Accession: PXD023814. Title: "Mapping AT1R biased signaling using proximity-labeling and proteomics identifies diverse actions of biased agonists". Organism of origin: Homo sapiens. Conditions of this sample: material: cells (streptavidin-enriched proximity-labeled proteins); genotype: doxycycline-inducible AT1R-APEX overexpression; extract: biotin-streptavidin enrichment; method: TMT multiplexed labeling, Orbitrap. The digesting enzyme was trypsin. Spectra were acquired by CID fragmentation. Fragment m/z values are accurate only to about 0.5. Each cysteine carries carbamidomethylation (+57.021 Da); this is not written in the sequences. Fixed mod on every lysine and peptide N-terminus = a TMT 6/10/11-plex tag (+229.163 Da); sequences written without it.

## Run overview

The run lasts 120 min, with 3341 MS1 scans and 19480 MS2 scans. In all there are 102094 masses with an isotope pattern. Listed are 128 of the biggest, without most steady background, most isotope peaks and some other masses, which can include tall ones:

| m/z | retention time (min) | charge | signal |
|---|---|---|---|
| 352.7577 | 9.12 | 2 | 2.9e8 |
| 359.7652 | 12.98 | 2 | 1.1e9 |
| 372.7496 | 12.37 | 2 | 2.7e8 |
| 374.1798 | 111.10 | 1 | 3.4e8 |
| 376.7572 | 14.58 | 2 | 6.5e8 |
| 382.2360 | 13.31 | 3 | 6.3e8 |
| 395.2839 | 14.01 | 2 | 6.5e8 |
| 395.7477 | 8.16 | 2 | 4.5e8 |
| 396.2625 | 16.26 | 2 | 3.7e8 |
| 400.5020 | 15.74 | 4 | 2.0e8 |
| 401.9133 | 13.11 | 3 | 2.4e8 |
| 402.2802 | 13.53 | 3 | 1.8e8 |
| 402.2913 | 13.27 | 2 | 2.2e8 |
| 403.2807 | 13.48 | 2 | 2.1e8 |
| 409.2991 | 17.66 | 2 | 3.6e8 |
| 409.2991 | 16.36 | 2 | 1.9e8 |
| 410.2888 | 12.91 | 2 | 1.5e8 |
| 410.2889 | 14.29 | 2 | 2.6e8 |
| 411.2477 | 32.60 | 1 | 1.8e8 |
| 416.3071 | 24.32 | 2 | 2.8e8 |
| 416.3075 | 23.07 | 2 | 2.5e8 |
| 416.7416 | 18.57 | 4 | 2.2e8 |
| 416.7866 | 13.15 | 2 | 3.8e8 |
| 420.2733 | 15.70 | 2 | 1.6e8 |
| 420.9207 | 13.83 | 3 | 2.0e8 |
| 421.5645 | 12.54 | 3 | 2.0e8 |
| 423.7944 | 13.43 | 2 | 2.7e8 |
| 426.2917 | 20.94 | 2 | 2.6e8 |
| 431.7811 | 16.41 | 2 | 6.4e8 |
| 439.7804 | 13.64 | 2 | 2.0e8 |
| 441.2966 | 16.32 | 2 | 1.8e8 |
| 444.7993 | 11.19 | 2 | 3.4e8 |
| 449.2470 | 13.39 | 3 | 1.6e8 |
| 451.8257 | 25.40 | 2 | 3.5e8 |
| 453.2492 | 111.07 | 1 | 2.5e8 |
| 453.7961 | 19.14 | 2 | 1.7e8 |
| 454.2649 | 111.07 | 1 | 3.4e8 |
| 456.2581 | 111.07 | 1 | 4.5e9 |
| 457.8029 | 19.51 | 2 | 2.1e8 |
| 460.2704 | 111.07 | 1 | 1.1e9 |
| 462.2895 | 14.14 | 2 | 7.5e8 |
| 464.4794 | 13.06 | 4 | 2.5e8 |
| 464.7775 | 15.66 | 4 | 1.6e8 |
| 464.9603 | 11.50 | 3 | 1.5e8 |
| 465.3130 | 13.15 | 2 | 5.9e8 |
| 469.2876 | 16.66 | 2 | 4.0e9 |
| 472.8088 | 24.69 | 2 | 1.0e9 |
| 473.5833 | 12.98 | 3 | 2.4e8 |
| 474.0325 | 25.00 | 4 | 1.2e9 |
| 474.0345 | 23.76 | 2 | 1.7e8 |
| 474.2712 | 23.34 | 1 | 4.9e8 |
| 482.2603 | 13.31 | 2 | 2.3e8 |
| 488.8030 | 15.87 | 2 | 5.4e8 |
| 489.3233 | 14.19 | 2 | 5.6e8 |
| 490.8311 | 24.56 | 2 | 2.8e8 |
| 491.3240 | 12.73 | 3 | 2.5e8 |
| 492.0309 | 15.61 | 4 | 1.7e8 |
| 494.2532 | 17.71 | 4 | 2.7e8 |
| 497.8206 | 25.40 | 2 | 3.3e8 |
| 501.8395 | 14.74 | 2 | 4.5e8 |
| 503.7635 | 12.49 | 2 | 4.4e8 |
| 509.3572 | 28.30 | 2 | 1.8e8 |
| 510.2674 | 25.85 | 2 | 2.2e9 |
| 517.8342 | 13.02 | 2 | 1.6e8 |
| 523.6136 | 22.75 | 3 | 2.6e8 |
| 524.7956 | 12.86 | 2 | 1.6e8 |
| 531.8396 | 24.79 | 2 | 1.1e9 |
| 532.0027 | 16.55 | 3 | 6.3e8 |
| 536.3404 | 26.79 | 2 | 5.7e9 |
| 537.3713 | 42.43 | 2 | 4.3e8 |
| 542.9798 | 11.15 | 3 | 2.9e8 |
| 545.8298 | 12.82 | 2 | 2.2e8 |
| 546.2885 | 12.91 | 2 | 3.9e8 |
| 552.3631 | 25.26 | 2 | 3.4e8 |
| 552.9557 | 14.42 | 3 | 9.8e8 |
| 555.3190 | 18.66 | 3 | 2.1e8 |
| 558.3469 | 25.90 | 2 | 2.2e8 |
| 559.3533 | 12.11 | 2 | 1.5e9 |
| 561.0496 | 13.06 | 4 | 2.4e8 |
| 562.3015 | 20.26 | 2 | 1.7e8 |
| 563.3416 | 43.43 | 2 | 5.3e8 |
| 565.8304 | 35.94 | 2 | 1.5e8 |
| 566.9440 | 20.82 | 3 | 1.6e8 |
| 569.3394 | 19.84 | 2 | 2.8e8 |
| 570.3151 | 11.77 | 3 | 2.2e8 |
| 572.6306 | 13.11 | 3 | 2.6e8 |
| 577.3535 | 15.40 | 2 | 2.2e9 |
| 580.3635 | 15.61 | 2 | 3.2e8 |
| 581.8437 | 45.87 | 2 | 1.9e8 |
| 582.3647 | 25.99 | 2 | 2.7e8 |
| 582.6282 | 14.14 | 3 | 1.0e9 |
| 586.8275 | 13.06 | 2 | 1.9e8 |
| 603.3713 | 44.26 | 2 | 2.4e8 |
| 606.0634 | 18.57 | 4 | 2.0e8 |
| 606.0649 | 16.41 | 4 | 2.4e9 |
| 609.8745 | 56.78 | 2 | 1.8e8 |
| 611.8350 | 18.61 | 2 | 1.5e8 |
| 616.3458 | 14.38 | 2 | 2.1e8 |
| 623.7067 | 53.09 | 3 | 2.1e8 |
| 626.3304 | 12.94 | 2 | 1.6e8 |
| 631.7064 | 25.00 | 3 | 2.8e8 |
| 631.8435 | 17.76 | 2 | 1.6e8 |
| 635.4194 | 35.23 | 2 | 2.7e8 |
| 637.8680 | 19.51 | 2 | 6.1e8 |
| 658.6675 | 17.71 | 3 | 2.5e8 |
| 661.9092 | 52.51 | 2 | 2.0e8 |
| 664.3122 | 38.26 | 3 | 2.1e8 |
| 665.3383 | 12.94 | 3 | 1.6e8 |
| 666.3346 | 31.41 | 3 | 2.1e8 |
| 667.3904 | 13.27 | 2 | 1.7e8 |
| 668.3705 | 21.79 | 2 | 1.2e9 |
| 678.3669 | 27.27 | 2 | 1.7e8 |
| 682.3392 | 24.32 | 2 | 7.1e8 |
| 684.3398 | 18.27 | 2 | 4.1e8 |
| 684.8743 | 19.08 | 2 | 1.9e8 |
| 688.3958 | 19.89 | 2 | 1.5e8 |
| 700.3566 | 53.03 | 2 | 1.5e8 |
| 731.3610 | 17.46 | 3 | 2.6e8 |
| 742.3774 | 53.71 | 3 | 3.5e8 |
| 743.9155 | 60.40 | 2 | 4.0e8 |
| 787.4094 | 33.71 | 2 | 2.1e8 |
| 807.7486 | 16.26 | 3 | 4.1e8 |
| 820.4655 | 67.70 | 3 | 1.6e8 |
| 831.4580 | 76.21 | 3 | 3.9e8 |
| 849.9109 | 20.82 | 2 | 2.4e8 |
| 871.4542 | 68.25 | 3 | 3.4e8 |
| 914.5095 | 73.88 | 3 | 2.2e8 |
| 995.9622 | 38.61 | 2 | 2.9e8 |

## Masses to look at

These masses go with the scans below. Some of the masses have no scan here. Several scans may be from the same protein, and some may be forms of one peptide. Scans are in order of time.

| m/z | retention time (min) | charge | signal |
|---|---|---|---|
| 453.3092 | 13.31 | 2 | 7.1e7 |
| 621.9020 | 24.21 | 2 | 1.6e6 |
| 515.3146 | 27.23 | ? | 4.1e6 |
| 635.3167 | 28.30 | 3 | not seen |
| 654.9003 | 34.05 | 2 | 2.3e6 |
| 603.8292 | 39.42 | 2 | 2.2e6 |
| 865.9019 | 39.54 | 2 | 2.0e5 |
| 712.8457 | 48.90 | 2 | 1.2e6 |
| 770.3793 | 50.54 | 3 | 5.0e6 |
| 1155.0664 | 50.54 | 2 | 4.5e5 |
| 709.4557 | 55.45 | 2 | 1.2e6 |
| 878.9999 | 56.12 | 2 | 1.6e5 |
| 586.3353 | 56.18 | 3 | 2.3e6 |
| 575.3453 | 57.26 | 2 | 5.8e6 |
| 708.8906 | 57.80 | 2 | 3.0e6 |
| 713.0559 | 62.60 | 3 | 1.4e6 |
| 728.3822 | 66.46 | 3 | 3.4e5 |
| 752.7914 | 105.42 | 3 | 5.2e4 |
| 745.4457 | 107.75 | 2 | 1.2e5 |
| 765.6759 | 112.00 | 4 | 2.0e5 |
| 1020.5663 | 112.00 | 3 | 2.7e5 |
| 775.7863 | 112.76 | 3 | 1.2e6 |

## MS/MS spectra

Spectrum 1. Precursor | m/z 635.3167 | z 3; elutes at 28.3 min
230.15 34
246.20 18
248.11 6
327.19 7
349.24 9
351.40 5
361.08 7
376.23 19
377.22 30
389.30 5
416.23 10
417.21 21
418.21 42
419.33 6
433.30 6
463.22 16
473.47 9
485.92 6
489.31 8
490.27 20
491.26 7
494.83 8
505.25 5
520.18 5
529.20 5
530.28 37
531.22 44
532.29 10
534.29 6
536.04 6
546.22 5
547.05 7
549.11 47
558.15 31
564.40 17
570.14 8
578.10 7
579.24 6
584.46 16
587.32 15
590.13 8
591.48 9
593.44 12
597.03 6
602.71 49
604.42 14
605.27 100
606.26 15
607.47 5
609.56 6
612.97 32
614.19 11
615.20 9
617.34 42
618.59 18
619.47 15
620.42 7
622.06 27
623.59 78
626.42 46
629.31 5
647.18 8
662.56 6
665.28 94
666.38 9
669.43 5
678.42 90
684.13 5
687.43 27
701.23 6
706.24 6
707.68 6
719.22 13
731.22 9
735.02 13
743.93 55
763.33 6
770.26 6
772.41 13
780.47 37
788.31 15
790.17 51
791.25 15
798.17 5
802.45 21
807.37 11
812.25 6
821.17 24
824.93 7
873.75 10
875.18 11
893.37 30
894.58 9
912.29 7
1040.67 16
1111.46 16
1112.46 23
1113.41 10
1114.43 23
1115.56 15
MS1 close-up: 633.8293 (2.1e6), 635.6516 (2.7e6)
Top candidate: DCVDAPTQGTVLGDAR 99%
Source protein: Large neutral amino acids transporter small subunit 3 (SLC43A1, O75387)
Interpreted peaks: 246.20 is y2, 361.08 is y3, 418.21 is y4, 419.33 is y4 M+1, 505.25 is b2, 531.22 is y5, 532.29 is y5 M+1, 558.15 is y11(2+), 587.32 is b9(2+), 593.44 is y12(2+), 678.42 is b11-H2O(2+), 687.43 is b11(2+), 701.23 is b4-H2O, 719.22 is b4, 731.22 is y7, 735.02 is b12-H2O(2+), 743.93 is b12(2+), 772.41 is b13(2+) or b5-H2O, 780.47 is y15(2+), 788.31 is y8, 790.17 is b5, 791.25 is b5 M+1, 1114.43 is y11, 1115.56 is y11 M+1

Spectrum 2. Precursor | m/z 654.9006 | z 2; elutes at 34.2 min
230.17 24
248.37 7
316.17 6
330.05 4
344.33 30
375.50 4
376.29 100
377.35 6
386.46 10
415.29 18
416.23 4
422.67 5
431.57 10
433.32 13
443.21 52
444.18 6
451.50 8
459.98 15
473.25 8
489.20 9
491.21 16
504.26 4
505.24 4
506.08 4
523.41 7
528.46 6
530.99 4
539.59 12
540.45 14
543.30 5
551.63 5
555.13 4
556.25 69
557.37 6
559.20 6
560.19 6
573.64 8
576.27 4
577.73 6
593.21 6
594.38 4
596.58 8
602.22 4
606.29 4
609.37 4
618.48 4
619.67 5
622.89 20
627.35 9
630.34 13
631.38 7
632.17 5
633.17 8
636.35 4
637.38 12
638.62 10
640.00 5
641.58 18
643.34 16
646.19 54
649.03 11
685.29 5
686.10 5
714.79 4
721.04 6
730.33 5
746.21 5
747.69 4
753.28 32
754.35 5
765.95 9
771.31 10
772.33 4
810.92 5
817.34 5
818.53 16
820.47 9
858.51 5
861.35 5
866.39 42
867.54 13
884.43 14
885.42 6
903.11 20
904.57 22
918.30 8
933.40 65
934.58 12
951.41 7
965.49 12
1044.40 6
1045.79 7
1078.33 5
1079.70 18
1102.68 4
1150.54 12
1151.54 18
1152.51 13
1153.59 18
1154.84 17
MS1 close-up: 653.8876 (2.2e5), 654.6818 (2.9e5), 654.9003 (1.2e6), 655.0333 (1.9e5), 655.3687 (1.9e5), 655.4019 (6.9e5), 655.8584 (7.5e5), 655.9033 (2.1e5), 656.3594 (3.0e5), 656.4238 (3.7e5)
Top candidate: NVLVYDK 85%
Source protein: Tyrosine-protein kinase transmembrane receptor ROR2 (ROR2, Q01974)
Interpreted peaks: 316.17 is a1, 344.33 is b1, 376.29 is y1, 377.35 is y1 M+1, 415.29 is a2, 443.21 is b2, 444.18 is b2 M+1, 473.25 is y2-H2O, 491.21 is y2, 556.25 is b3, 557.37 is b3 M+1, 627.35 is a4, 636.35 is y3-H2O, 637.38 is b4-H2O, 646.19 is prec-H2O(2+), 753.28 is y4, 754.35 is y4 M+1, 818.53 is b5, 866.39 is y5, 867.54 is y5 M+1, 933.40 is b6, 934.58 is b6 M+1, 965.49 is y6

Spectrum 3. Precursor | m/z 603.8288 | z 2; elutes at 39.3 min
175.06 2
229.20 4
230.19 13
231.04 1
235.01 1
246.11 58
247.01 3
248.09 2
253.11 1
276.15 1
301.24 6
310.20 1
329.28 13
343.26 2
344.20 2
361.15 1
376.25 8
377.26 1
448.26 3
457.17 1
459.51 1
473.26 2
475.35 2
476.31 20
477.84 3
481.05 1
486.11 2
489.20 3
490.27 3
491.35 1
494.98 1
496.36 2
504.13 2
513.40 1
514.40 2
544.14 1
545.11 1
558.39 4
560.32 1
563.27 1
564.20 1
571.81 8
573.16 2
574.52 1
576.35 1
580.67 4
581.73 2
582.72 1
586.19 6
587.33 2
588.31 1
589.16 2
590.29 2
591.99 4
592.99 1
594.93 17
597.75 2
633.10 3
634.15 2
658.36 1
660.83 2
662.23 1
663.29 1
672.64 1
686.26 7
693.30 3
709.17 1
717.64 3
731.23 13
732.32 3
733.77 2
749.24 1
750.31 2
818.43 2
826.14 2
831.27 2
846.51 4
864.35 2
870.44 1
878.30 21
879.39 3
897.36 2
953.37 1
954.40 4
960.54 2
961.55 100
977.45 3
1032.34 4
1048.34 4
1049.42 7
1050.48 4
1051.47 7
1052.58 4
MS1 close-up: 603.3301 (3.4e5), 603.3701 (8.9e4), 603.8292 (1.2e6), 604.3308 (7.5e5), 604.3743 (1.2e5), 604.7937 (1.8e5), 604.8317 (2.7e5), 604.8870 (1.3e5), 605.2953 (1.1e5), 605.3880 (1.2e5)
Top candidate: VFPLCDAR 99%
Source protein: Tyrosine-protein kinase transmembrane receptor ROR2 (ROR2, Q01974)
Interpreted peaks: 229.20 is y2-NH3, 246.11 is y2, 301.24 is a1, 329.28 is b1, 448.26 is a2, 476.31 is b2, 504.13 is y4-NH3, 594.93 is prec-H2O(2+), 686.26 is b4, 731.23 is y6, 732.32 is y6 M+1, 846.51 is b5, 878.30 is y7, 879.39 is y7 M+1, 961.55 is b6, 1032.34 is b7

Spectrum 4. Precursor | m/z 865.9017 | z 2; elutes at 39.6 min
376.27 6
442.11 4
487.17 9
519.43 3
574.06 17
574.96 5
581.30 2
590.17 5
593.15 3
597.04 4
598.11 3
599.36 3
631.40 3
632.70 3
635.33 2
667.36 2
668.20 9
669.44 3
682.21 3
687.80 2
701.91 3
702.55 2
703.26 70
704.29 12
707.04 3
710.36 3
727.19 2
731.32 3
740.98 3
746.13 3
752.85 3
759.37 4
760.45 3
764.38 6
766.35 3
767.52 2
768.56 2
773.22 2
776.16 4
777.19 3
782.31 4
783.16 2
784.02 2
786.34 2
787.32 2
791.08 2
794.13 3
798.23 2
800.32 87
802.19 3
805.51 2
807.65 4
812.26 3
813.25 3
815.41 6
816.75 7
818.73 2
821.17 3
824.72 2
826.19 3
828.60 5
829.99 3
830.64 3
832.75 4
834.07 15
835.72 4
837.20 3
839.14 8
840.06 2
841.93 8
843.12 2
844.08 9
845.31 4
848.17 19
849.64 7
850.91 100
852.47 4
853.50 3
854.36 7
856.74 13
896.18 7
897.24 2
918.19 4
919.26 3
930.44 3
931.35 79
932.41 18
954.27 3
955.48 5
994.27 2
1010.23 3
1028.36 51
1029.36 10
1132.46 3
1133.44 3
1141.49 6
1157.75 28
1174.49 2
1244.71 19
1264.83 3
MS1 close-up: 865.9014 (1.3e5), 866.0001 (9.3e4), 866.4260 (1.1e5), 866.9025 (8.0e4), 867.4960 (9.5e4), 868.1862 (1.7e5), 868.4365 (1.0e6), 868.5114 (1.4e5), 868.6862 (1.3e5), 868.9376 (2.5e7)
Top candidate: CEALPMPESPDAAN 98%
Source protein: Tyrosine-protein kinase transmembrane receptor ROR2 (ROR2, Q01974)
Interpreted peaks: 487.17 is y5, 574.06 is y6, 574.96 is y6 M+1, 590.17 is b3, 703.26 is y7, 704.29 is y7 M+1, 800.32 is y8 or b5, 856.74 is prec-H2O(2+), 931.35 is y9, 932.41 is y9 M+1, 1028.36 is y10, 1029.36 is y10 M+1, 1141.49 is y11, 1244.71 is b9

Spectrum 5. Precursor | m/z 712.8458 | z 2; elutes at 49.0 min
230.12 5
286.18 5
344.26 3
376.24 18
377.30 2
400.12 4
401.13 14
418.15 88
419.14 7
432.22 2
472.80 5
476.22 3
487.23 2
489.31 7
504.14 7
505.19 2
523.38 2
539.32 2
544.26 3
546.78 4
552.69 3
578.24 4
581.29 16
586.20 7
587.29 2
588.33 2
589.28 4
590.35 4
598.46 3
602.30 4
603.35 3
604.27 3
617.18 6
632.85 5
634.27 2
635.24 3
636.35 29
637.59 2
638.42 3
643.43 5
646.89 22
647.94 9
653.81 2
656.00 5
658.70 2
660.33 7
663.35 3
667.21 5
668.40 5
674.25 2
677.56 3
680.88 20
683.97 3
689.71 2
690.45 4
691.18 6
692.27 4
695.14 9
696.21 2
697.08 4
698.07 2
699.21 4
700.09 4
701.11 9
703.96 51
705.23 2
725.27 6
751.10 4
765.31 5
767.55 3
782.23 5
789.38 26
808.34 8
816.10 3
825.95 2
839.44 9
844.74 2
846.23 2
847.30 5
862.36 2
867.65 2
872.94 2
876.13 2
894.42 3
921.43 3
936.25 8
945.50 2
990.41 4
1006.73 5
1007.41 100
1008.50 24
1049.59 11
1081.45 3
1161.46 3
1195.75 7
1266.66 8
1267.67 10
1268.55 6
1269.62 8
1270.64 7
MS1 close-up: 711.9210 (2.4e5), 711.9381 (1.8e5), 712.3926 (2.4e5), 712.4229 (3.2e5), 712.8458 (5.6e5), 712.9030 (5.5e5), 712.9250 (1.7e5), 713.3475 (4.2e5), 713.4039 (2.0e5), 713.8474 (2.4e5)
Top candidate: SFNFGGPAPGMN 99%
Source protein: Importin-7 (IPO7, O95373)
Interpreted peaks: 400.12 is y4-H2O, 401.13 is y4-NH3, 418.15 is y4, 419.14 is y4 M+1, 489.31 is y5, 578.24 is b3, 586.20 is y6, 587.29 is y6 M+1, 703.96 is prec-H2O(2+), 725.27 is b4, 765.31 is b5-NH3, 782.23 is b5, 839.44 is b6, 847.30 is y9, 990.41 is b8-NH3, 1007.41 is b8, 1008.50 is b8 M+1, 1161.46 is b10

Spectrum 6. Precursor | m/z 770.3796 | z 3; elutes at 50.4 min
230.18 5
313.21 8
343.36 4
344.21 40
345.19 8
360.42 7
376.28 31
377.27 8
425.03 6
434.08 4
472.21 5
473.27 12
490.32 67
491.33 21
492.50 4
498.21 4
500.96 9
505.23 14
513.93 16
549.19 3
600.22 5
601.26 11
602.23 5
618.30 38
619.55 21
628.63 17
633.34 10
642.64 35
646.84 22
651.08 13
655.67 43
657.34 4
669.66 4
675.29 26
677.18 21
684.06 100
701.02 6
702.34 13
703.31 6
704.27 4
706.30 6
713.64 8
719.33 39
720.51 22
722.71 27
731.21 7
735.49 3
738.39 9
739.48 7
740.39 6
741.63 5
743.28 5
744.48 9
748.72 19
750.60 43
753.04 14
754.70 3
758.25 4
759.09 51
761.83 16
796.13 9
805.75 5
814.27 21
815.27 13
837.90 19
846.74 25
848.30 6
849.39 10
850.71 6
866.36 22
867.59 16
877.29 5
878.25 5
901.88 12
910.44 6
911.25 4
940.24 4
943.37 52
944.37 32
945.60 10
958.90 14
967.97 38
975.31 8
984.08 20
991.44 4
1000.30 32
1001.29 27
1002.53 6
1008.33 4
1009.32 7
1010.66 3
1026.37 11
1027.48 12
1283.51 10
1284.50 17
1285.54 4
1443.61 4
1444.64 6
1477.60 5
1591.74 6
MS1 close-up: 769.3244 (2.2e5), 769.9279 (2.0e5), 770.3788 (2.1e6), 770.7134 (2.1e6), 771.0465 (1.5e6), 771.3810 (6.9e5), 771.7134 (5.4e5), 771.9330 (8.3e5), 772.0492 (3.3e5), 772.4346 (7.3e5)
Top candidate: NPGGQMEGPWCFTQNK 99%
Source protein: Tyrosine-protein kinase transmembrane receptor ROR2 (ROR2, Q01974)
Interpreted peaks: 344.21 is b1, 376.28 is y1, 377.27 is y1 M+1, 473.27 is y2-NH3, 490.32 is y2, 491.33 is y2 M+1, 498.21 is b3, 500.96 is b8(2+), 513.93 is y6(2+), 549.19 is b9(2+), 600.22 is y3-H2O, 601.26 is y3-NH3, 602.23 is y3-NH3 M+1, 618.30 is y3, 633.34 is b10-H2O(2+), 642.64 is b10(2+), 655.67 is y8(2+), 684.06 is y9(2+), 702.34 is y4-NH3, 703.31 is y4-NH3 M+1, 719.33 is y4, 720.51 is y4 M+1, 722.71 is b11(2+), 748.72 is y10(2+), 814.27 is b6, 815.27 is b6 M+1, 846.74 is b13(2+), 849.39 is y5-NH3, 866.36 is y5, 910.44 is b14(2+), 943.37 is b7, 944.37 is b7 M+1, 1000.30 is b8, 1026.37 is y6, 1283.51 is b10, 1443.61 is b11, 1477.60 is y10-H2O

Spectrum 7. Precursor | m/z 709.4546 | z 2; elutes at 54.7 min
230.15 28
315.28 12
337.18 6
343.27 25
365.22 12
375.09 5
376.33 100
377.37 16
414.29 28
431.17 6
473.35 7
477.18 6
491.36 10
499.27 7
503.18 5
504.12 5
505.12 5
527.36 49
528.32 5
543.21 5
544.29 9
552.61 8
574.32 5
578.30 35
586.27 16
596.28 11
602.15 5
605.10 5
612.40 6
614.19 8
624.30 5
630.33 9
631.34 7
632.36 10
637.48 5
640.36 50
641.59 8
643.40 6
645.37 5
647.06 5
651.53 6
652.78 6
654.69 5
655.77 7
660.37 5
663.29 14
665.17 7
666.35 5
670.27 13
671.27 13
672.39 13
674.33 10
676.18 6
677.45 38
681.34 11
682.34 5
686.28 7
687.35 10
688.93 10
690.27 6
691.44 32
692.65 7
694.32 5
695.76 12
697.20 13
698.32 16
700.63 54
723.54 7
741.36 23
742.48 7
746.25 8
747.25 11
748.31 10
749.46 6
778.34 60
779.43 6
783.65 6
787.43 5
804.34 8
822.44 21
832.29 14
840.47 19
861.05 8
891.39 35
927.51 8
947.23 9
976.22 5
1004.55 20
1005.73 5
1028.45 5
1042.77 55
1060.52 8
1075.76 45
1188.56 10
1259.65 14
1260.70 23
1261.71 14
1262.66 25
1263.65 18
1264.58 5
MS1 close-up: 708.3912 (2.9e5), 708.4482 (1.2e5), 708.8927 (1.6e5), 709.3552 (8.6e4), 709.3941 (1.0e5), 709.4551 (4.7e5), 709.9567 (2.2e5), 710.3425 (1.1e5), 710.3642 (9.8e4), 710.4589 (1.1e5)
Top candidate: IALITVSDK 99%
Source protein: Protocadherin-9 (PCDH9, Q9HC56)
Interpreted peaks: 315.28 is a1, 343.27 is b1, 376.33 is y1, 377.37 is y1 M+1, 414.29 is b2, 473.35 is y2-H2O, 491.36 is y2, 499.27 is a3, 527.36 is b3, 528.32 is b3 M+1, 578.30 is y3, 612.40 is a4, 640.36 is b4, 660.37 is y4-NH3, 677.45 is y4, 700.63 is prec-H2O(2+), 723.54 is b5-H2O, 741.36 is b5, 742.48 is b5 M+1, 778.34 is y5, 779.43 is y5 M+1, 822.44 is b6-H2O, 840.47 is b6, 891.39 is y6, 927.51 is b7, 1004.55 is y7, 1005.73 is y7 M+1, 1042.77 is b8, 1075.76 is y8

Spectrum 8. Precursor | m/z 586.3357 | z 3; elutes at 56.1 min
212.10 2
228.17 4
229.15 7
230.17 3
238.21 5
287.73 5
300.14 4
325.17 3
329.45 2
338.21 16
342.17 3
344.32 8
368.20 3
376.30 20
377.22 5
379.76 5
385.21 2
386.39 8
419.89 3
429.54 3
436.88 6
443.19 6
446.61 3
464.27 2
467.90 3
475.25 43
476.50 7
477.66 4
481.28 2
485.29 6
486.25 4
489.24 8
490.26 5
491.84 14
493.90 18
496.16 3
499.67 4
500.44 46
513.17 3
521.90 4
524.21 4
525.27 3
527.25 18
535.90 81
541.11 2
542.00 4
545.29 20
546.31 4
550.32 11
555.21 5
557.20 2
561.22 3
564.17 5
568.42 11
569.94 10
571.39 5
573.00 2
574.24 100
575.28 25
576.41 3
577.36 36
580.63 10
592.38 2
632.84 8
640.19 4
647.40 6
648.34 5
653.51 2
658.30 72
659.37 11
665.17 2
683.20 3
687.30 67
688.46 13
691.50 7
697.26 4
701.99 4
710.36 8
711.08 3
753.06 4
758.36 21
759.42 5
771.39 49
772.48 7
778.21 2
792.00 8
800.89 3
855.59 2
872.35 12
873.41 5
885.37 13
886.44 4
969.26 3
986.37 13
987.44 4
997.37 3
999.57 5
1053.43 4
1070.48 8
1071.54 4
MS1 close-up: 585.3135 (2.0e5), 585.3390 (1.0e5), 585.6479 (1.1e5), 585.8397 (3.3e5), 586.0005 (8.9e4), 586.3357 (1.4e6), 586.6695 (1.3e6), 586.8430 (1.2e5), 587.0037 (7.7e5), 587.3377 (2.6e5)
Top candidate: VSEIINNAIVHYR 99%
Source protein: Tetraspanin-33 (TSPAN33, Q86UF1)
Interpreted peaks: 338.21 is y2, 344.32 is y5(2+), 475.25 is y3, 493.90 is y8(2+), 500.44 is b7(2+), 535.90 is b8(2+), 545.29 is b3, 546.31 is b3 M+1, 550.32 is y9(2+), 557.20 is y4-NH3, 574.24 is y4, 575.28 is y4 M+1, 580.63 is prec-H2O(3+), 658.30 is b4, 659.37 is b4 M+1, 687.30 is y5, 688.46 is y5 M+1, 710.36 is b11(2+), 758.36 is y6, 759.42 is y6 M+1, 771.39 is b5, 772.48 is b5 M+1, 872.35 is y7, 873.41 is y7 M+1, 885.37 is b6, 886.44 is b6 M+1, 986.37 is y8, 987.44 is y8 M+1, 999.57 is b7, 1070.48 is b8, 1071.54 is b8 M+1

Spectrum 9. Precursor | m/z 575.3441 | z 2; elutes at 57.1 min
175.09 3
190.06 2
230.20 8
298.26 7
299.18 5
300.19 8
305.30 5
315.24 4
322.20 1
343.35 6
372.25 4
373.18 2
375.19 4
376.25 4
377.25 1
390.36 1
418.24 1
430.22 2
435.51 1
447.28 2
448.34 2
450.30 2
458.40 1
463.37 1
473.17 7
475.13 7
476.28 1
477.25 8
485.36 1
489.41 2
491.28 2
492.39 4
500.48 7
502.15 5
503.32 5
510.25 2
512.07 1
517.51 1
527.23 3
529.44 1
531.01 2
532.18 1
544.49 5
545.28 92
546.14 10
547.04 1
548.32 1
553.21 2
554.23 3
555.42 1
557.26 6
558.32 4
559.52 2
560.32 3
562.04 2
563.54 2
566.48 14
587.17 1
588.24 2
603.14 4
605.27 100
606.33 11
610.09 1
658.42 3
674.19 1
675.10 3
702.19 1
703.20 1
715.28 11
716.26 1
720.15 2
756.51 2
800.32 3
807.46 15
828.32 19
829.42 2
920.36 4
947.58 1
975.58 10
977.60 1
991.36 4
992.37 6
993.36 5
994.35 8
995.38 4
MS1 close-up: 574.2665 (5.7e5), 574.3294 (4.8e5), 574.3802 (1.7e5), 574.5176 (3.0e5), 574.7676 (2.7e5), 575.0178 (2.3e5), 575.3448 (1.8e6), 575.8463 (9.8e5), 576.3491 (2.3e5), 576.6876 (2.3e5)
Top candidate: ISDLGLFR 99%
Source protein: Tyrosine-protein kinase transmembrane receptor ROR2 (ROR2, Q01974)
Interpreted peaks: 175.09 is y1, 315.24 is a1, 343.35 is b1, 430.22 is b2, 492.39 is y4, 527.23 is b3-H2O, 545.28 is b3, 546.14 is b3 M+1, 566.48 is prec-H2O(2+), 588.24 is y5-NH3, 605.27 is y5, 606.33 is y5 M+1, 658.42 is b4, 715.28 is b5, 716.26 is b5 M+1, 807.46 is y7, 828.32 is b6, 829.42 is b6 M+1, 975.58 is b7

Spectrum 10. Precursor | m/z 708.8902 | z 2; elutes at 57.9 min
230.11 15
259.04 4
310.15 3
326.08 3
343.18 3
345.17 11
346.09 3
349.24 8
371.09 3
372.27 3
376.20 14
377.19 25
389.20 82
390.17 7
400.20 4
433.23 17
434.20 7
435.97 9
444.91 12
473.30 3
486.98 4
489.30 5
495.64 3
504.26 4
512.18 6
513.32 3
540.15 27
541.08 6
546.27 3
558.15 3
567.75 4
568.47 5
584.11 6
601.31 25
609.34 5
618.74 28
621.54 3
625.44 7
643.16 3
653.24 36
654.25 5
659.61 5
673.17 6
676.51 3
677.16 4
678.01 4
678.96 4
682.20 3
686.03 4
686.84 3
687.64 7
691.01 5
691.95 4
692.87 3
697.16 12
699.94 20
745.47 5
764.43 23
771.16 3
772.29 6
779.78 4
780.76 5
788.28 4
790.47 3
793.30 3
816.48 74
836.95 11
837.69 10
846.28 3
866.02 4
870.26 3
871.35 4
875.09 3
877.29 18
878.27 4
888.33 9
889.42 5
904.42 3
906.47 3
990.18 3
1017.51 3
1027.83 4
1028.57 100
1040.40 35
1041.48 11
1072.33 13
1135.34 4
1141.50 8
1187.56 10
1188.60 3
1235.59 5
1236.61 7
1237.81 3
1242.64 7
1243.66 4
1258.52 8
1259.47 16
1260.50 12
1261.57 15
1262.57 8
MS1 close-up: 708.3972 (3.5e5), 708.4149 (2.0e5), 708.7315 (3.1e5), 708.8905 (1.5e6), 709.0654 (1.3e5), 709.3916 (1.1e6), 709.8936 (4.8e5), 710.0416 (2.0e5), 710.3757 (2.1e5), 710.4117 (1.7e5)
Top candidate: FYLYPDITR 99%
Source protein: Sodium- and chloride-dependent taurine transporter (SLC6A6, P31641)
Interpreted peaks: 349.24 is a1, 377.19 is b1, 389.20 is y3, 390.17 is y3 M+1, 504.26 is y4, 540.15 is b2, 541.08 is b2 M+1, 601.31 is y5, 625.44 is a3, 653.24 is b3, 654.25 is b3 M+1, 699.94 is prec-H2O(2+), 764.43 is y6, 816.48 is b4, 877.29 is y7, 878.27 is y7 M+1, 1028.57 is b6, 1040.40 is y8, 1041.48 is y8 M+1, 1141.50 is b7, 1242.64 is b8, 1243.66 is b8 M+1

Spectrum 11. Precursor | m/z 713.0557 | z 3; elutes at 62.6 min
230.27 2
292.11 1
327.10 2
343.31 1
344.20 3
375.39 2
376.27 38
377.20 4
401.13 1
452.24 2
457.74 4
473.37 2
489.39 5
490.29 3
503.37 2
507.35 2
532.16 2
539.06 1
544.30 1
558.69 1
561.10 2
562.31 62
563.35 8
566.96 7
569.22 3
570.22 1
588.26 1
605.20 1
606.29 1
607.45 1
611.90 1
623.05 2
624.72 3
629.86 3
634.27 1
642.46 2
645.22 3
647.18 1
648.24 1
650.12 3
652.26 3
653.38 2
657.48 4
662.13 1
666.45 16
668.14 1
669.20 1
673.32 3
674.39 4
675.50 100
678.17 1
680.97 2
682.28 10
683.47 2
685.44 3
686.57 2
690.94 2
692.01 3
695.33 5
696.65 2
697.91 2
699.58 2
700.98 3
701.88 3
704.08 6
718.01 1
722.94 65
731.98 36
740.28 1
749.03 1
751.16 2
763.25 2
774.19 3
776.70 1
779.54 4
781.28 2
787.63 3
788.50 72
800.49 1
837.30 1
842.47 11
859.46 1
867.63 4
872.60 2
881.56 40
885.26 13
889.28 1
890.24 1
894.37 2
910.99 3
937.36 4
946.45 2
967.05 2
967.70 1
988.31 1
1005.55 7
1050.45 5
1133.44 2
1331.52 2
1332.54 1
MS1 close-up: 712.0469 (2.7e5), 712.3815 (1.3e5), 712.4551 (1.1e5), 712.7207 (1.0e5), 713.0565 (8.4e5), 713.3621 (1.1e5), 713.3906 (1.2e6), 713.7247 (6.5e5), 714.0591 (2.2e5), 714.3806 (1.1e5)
Top candidate: NPQLCYQDTILWK 99%
Source protein: Receptor tyrosine-protein kinase erbB-2 (ERBB2, P04626)
Interpreted peaks: 344.20 is b1, 376.27 is y1, 377.20 is y1 M+1, 562.31 is y2, 563.35 is y2 M+1, 566.96 is y7(2+), 569.22 is b3, 570.22 is b3 M+1, 657.48 is y3-H2O, 666.45 is b9-H2O(2+), 675.50 is y3 or b9(2+), 682.28 is b4, 683.47 is b4 M+1, 722.94 is b10-H2O(2+), 731.98 is b10(2+), 779.54 is b11-H2O(2+), 788.50 is y4, 842.47 is b5, 881.56 is b12(2+), 1005.55 is b6

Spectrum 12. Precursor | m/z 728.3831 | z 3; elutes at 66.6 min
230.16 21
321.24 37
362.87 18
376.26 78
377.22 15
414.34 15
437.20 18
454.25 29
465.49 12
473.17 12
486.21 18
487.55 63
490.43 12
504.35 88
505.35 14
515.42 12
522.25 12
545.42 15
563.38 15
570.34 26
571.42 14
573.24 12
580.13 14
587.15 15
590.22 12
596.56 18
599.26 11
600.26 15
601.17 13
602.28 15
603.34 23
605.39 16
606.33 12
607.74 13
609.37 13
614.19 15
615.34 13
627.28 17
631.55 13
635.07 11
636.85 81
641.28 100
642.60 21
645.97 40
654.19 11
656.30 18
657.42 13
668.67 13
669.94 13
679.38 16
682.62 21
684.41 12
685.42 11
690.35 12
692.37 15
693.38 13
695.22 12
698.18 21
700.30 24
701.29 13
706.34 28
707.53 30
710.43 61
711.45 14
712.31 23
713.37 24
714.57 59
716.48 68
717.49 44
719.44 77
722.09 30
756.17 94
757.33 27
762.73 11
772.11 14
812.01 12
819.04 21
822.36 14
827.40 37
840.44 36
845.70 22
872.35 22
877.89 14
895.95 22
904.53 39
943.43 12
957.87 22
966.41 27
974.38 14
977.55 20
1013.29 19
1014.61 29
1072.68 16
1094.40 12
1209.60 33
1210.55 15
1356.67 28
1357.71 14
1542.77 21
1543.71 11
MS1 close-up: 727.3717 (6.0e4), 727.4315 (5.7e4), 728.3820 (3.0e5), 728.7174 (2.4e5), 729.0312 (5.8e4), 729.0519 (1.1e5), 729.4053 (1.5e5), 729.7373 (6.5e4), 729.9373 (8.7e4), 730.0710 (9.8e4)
Top candidate: YFSEPLQDFWHQK 99%
Source protein: Nischarin (NISCH, Q9Y2I1)
Interpreted peaks: 321.24 is y3(2+), 376.26 is y1, 377.22 is y1 M+1, 414.34 is y4(2+), 504.35 is y2, 505.35 is y2 M+1, 522.25 is b2-H2O, 545.42 is y6(2+), 599.26 is a3, 605.39 is b8(2+), 609.37 is y7(2+) or b3-H2O, 627.28 is b3, 641.28 is y3, 714.57 is y9(2+), 756.17 is b4, 757.33 is b4 M+1, 772.11 is b10(2+), 822.36 is y11(2+), 827.40 is y4, 840.44 is b11(2+), 904.53 is b12(2+), 966.41 is b6, 974.38 is y5, 1094.40 is b7, 1209.60 is b8, 1210.55 is b8 M+1, 1356.67 is b9, 1357.71 is b9 M+1, 1542.77 is b10, 1543.71 is b10 M+1

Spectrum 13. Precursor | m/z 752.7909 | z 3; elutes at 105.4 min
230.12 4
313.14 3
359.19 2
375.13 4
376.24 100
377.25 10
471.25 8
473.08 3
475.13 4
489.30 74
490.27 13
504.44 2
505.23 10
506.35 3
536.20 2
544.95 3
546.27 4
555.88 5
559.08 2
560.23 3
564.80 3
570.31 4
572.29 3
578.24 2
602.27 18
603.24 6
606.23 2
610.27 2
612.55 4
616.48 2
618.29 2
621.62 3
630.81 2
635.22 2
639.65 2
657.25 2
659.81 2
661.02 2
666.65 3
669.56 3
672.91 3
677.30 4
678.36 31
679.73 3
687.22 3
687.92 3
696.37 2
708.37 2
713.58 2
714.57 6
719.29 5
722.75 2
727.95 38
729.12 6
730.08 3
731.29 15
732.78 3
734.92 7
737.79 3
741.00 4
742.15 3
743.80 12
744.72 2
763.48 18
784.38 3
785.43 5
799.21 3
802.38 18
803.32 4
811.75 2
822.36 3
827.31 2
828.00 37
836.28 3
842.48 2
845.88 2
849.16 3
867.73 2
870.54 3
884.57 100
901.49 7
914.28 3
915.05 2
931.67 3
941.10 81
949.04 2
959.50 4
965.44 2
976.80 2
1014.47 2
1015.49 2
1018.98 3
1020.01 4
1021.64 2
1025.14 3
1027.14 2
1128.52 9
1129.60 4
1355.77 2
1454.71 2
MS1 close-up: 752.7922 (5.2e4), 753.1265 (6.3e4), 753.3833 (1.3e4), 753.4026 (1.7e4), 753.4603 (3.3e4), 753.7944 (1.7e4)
Top candidate: QLVSGAETLNLVAEILK 99%
Source protein: Endosome-associated-trafficking regulator 1 (ENTR1, Q96C92)
Interpreted peaks: 376.24 is y1, 377.25 is y1 M+1, 489.30 is y2, 490.27 is y2 M+1, 570.31 is b3, 602.27 is y3, 603.24 is y3 M+1, 657.25 is b4, 678.36 is b11(2+), 696.37 is b5-H2O, 727.95 is b12(2+), 731.29 is y4, 763.48 is b13(2+), 784.38 is y5-H2O, 802.38 is y5, 803.32 is y5 M+1, 828.00 is b14(2+), 884.57 is b15(2+), 901.49 is y6, 914.28 is b7, 941.10 is b16(2+), 1014.47 is y7, 1128.52 is b9 or y8, 1355.77 is b11, 1454.71 is b12

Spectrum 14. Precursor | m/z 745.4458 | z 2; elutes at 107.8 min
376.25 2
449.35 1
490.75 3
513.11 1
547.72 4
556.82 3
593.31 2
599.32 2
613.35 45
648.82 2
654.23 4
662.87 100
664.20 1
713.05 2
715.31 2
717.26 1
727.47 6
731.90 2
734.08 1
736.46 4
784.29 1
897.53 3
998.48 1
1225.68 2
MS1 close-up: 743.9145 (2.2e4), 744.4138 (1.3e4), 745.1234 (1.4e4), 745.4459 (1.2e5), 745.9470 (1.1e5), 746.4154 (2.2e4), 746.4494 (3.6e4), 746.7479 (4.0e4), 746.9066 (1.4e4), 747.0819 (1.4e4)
Top candidate: LAVAEALTNLVF 90%
Source protein: Phosphoribosylformylglycinamidine synthase (PFAS, O15067)
Interpreted peaks: 593.31 is y5, 736.46 is prec-H2O(2+), 784.29 is b6, 897.53 is b7, 998.48 is b8, 1225.68 is b10

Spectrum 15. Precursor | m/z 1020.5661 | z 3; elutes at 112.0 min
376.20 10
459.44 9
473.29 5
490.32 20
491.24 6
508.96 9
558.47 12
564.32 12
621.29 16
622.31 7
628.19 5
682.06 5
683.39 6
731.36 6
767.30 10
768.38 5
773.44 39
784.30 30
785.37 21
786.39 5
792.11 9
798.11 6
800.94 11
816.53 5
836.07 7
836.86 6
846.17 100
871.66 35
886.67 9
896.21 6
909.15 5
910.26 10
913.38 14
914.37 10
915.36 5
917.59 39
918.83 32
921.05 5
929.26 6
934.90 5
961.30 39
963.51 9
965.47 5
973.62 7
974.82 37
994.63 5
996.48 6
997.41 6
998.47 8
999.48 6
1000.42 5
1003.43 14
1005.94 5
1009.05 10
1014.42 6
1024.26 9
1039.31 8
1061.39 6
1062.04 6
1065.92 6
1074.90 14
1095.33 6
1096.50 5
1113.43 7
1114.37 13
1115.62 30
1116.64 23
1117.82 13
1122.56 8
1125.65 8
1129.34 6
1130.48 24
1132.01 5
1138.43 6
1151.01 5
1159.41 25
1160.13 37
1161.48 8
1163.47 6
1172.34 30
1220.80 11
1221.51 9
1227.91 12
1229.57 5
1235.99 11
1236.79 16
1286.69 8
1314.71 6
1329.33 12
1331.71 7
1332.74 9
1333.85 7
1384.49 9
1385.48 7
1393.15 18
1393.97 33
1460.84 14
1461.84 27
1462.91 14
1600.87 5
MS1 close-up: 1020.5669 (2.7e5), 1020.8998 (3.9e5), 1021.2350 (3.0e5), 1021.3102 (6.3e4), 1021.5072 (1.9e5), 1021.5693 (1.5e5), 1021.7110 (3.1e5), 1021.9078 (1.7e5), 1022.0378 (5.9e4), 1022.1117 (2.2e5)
Top candidate: LVQLYAVVSEEPIYIVTEYMNK 99%
Source protein: Tyrosine-protein kinase Fyn (FYN, P06241)
Interpreted peaks: 376.20 is y1, 459.44 is b6(2+), 473.29 is y2-NH3, 490.32 is y2, 491.24 is y2 M+1, 508.96 is b7(2+), 558.47 is b8(2+), 621.29 is y3, 622.31 is y3 M+1, 683.39 is b4, 767.30 is y4-NH3, 768.38 is y4-NH3 M+1, 784.30 is y4, 836.07 is b13(2+), 846.17 is b5, 913.38 is y5, 914.37 is y5 M+1, 917.59 is b6 or b14(2+), 996.48 is y6-H2O, 998.47 is b7-H2O, 1113.43 is y7, 1115.62 is b8, 1116.64 is b8 M+1, 1236.79 is y19-H2O(2+), 1314.71 is b10-NH3, 1331.71 is b10, 1460.84 is b11

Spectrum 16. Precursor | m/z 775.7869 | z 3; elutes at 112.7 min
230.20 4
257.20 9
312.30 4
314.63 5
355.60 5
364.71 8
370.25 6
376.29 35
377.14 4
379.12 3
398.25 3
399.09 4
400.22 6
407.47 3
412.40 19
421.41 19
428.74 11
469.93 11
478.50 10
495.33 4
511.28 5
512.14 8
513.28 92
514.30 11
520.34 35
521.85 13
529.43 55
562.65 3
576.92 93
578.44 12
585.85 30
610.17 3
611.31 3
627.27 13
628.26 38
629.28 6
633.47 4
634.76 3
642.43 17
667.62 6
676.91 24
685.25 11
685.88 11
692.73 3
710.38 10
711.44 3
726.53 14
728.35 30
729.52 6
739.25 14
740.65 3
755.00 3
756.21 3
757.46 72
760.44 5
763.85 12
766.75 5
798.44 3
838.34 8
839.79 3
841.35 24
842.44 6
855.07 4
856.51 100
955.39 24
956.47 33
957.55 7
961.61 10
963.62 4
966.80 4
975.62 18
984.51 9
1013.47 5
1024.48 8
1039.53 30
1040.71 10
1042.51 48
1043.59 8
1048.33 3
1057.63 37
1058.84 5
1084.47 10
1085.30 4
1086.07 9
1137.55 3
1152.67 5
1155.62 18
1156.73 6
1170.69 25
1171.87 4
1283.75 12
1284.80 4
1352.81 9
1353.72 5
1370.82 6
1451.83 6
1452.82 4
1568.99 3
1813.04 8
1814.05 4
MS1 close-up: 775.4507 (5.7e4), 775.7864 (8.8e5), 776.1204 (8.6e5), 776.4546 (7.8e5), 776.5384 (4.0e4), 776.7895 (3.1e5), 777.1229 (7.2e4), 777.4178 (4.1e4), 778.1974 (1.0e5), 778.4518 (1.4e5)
Top candidate: GILNTIDTLLSVVEDHK 99%
Source protein: Importin-7 (IPO7, O95373)
Interpreted peaks: 257.20 is y2(2+) or b3(2+), 364.71 is b5(2+), 376.29 is y1, 377.14 is y1 M+1, 379.12 is y4(2+), 400.22 is b2, 421.41 is b6(2+), 428.74 is y5(2+), 478.50 is y6(2+), 513.28 is y2 or b3, 520.34 is b8-H2O(2+), 521.85 is y7(2+), 529.43 is b8(2+), 576.92 is b9-H2O(2+), 578.44 is y8(2+), 585.85 is b9(2+), 611.31 is y3-NH3, 627.27 is b4, 628.26 is y3, 629.28 is y3 M+1, 633.47 is b10-H2O(2+), 634.76 is y9(2+), 642.43 is b10(2+), 685.25 is y10(2+), 710.38 is b5-H2O, 726.53 is b12-H2O(2+), 728.35 is b5, 729.52 is b5 M+1, 739.25 is y4-H2O, 757.46 is y4, 838.34 is y5-H2O, 856.51 is y5, 955.39 is y6, 956.47 is b7, 957.55 is b7 M+1, 963.62 is y15(2+), 975.62 is b16(2+), 1024.48 is y7-H2O, 1039.53 is b8-H2O, 1040.71 is b8-H2O M+1, 1042.51 is y7, 1043.59 is y7 M+1, 1057.63 is b8, 1137.55 is y8-H2O, 1152.67 is b9-H2O, 1155.62 is y8, 1156.73 is y8 M+1, 1170.69 is b9, 1171.87 is b9 M+1, 1283.75 is b10, 1284.80 is b10 M+1, 1370.82 is b11, 1451.83 is b12-H2O, 1568.99 is b13, 1813.04 is b15 or y14

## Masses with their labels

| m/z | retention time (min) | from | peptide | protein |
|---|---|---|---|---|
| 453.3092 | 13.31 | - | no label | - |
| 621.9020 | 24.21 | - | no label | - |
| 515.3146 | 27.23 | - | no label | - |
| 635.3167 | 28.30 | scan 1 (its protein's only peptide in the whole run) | DCVDAPTQGTVLGDAR | SLC43A1 (rests on one peptide) |
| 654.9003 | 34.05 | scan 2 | NVLVYDK | ROR2 |
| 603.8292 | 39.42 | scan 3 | VFPLCDAR | ROR2 |
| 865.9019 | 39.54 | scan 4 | CEALPMPESPDAAN | ROR2 |
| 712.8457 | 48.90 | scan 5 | SFNFGGPAPGMN | IPO7 |
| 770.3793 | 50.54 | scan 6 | NPGGQMEGPWCFTQNK | ROR2 |
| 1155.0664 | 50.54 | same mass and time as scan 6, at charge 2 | NPGGQMEGPWCFTQNK | ROR2 |
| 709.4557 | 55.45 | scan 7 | IALITVSDK | PCDH9 |
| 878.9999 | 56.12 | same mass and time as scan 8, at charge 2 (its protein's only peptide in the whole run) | VSEIINNAIVHYR | TSPAN33 (rests on one peptide) |
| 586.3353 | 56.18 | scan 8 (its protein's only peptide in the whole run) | VSEIINNAIVHYR | TSPAN33 (rests on one peptide) |
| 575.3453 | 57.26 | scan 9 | ISDLGLFR | ROR2 |
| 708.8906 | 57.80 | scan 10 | FYLYPDITR | SLC6A6 |
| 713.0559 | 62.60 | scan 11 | NPQLCYQDTILWK | ERBB2 |
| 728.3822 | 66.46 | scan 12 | YFSEPLQDFWHQK | NISCH |
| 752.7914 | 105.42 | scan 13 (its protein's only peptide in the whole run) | QLVSGAETLNLVAEILK | ENTR1 (rests on one peptide) |
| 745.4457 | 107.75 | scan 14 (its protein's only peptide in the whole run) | LAVAEALTNLVF | PFAS (rests on one peptide) |
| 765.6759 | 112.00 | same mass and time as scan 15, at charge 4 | LVQLYAVVSEEPIYIVTEYMNK | FYN |
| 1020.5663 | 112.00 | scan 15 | LVQLYAVVSEEPIYIVTEYMNK | FYN |
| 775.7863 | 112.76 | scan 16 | GILNTIDTLLSVVEDHK | IPO7 |

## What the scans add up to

- Scans 2, 3, 4, 6 and 9: 5 peptides of Tyrosine-protein kinase transmembrane receptor ROR2 (ROR2, Q01974). These scans cover residues 235-242, 286-299, 367-382, 620-626 and 631-638 of its 943 residues.
- Scans 5 and 16: 2 peptides of Importin-7 (IPO7, O95373). These scans cover residues 610-626 and 1027-1038 of its 1038 residues.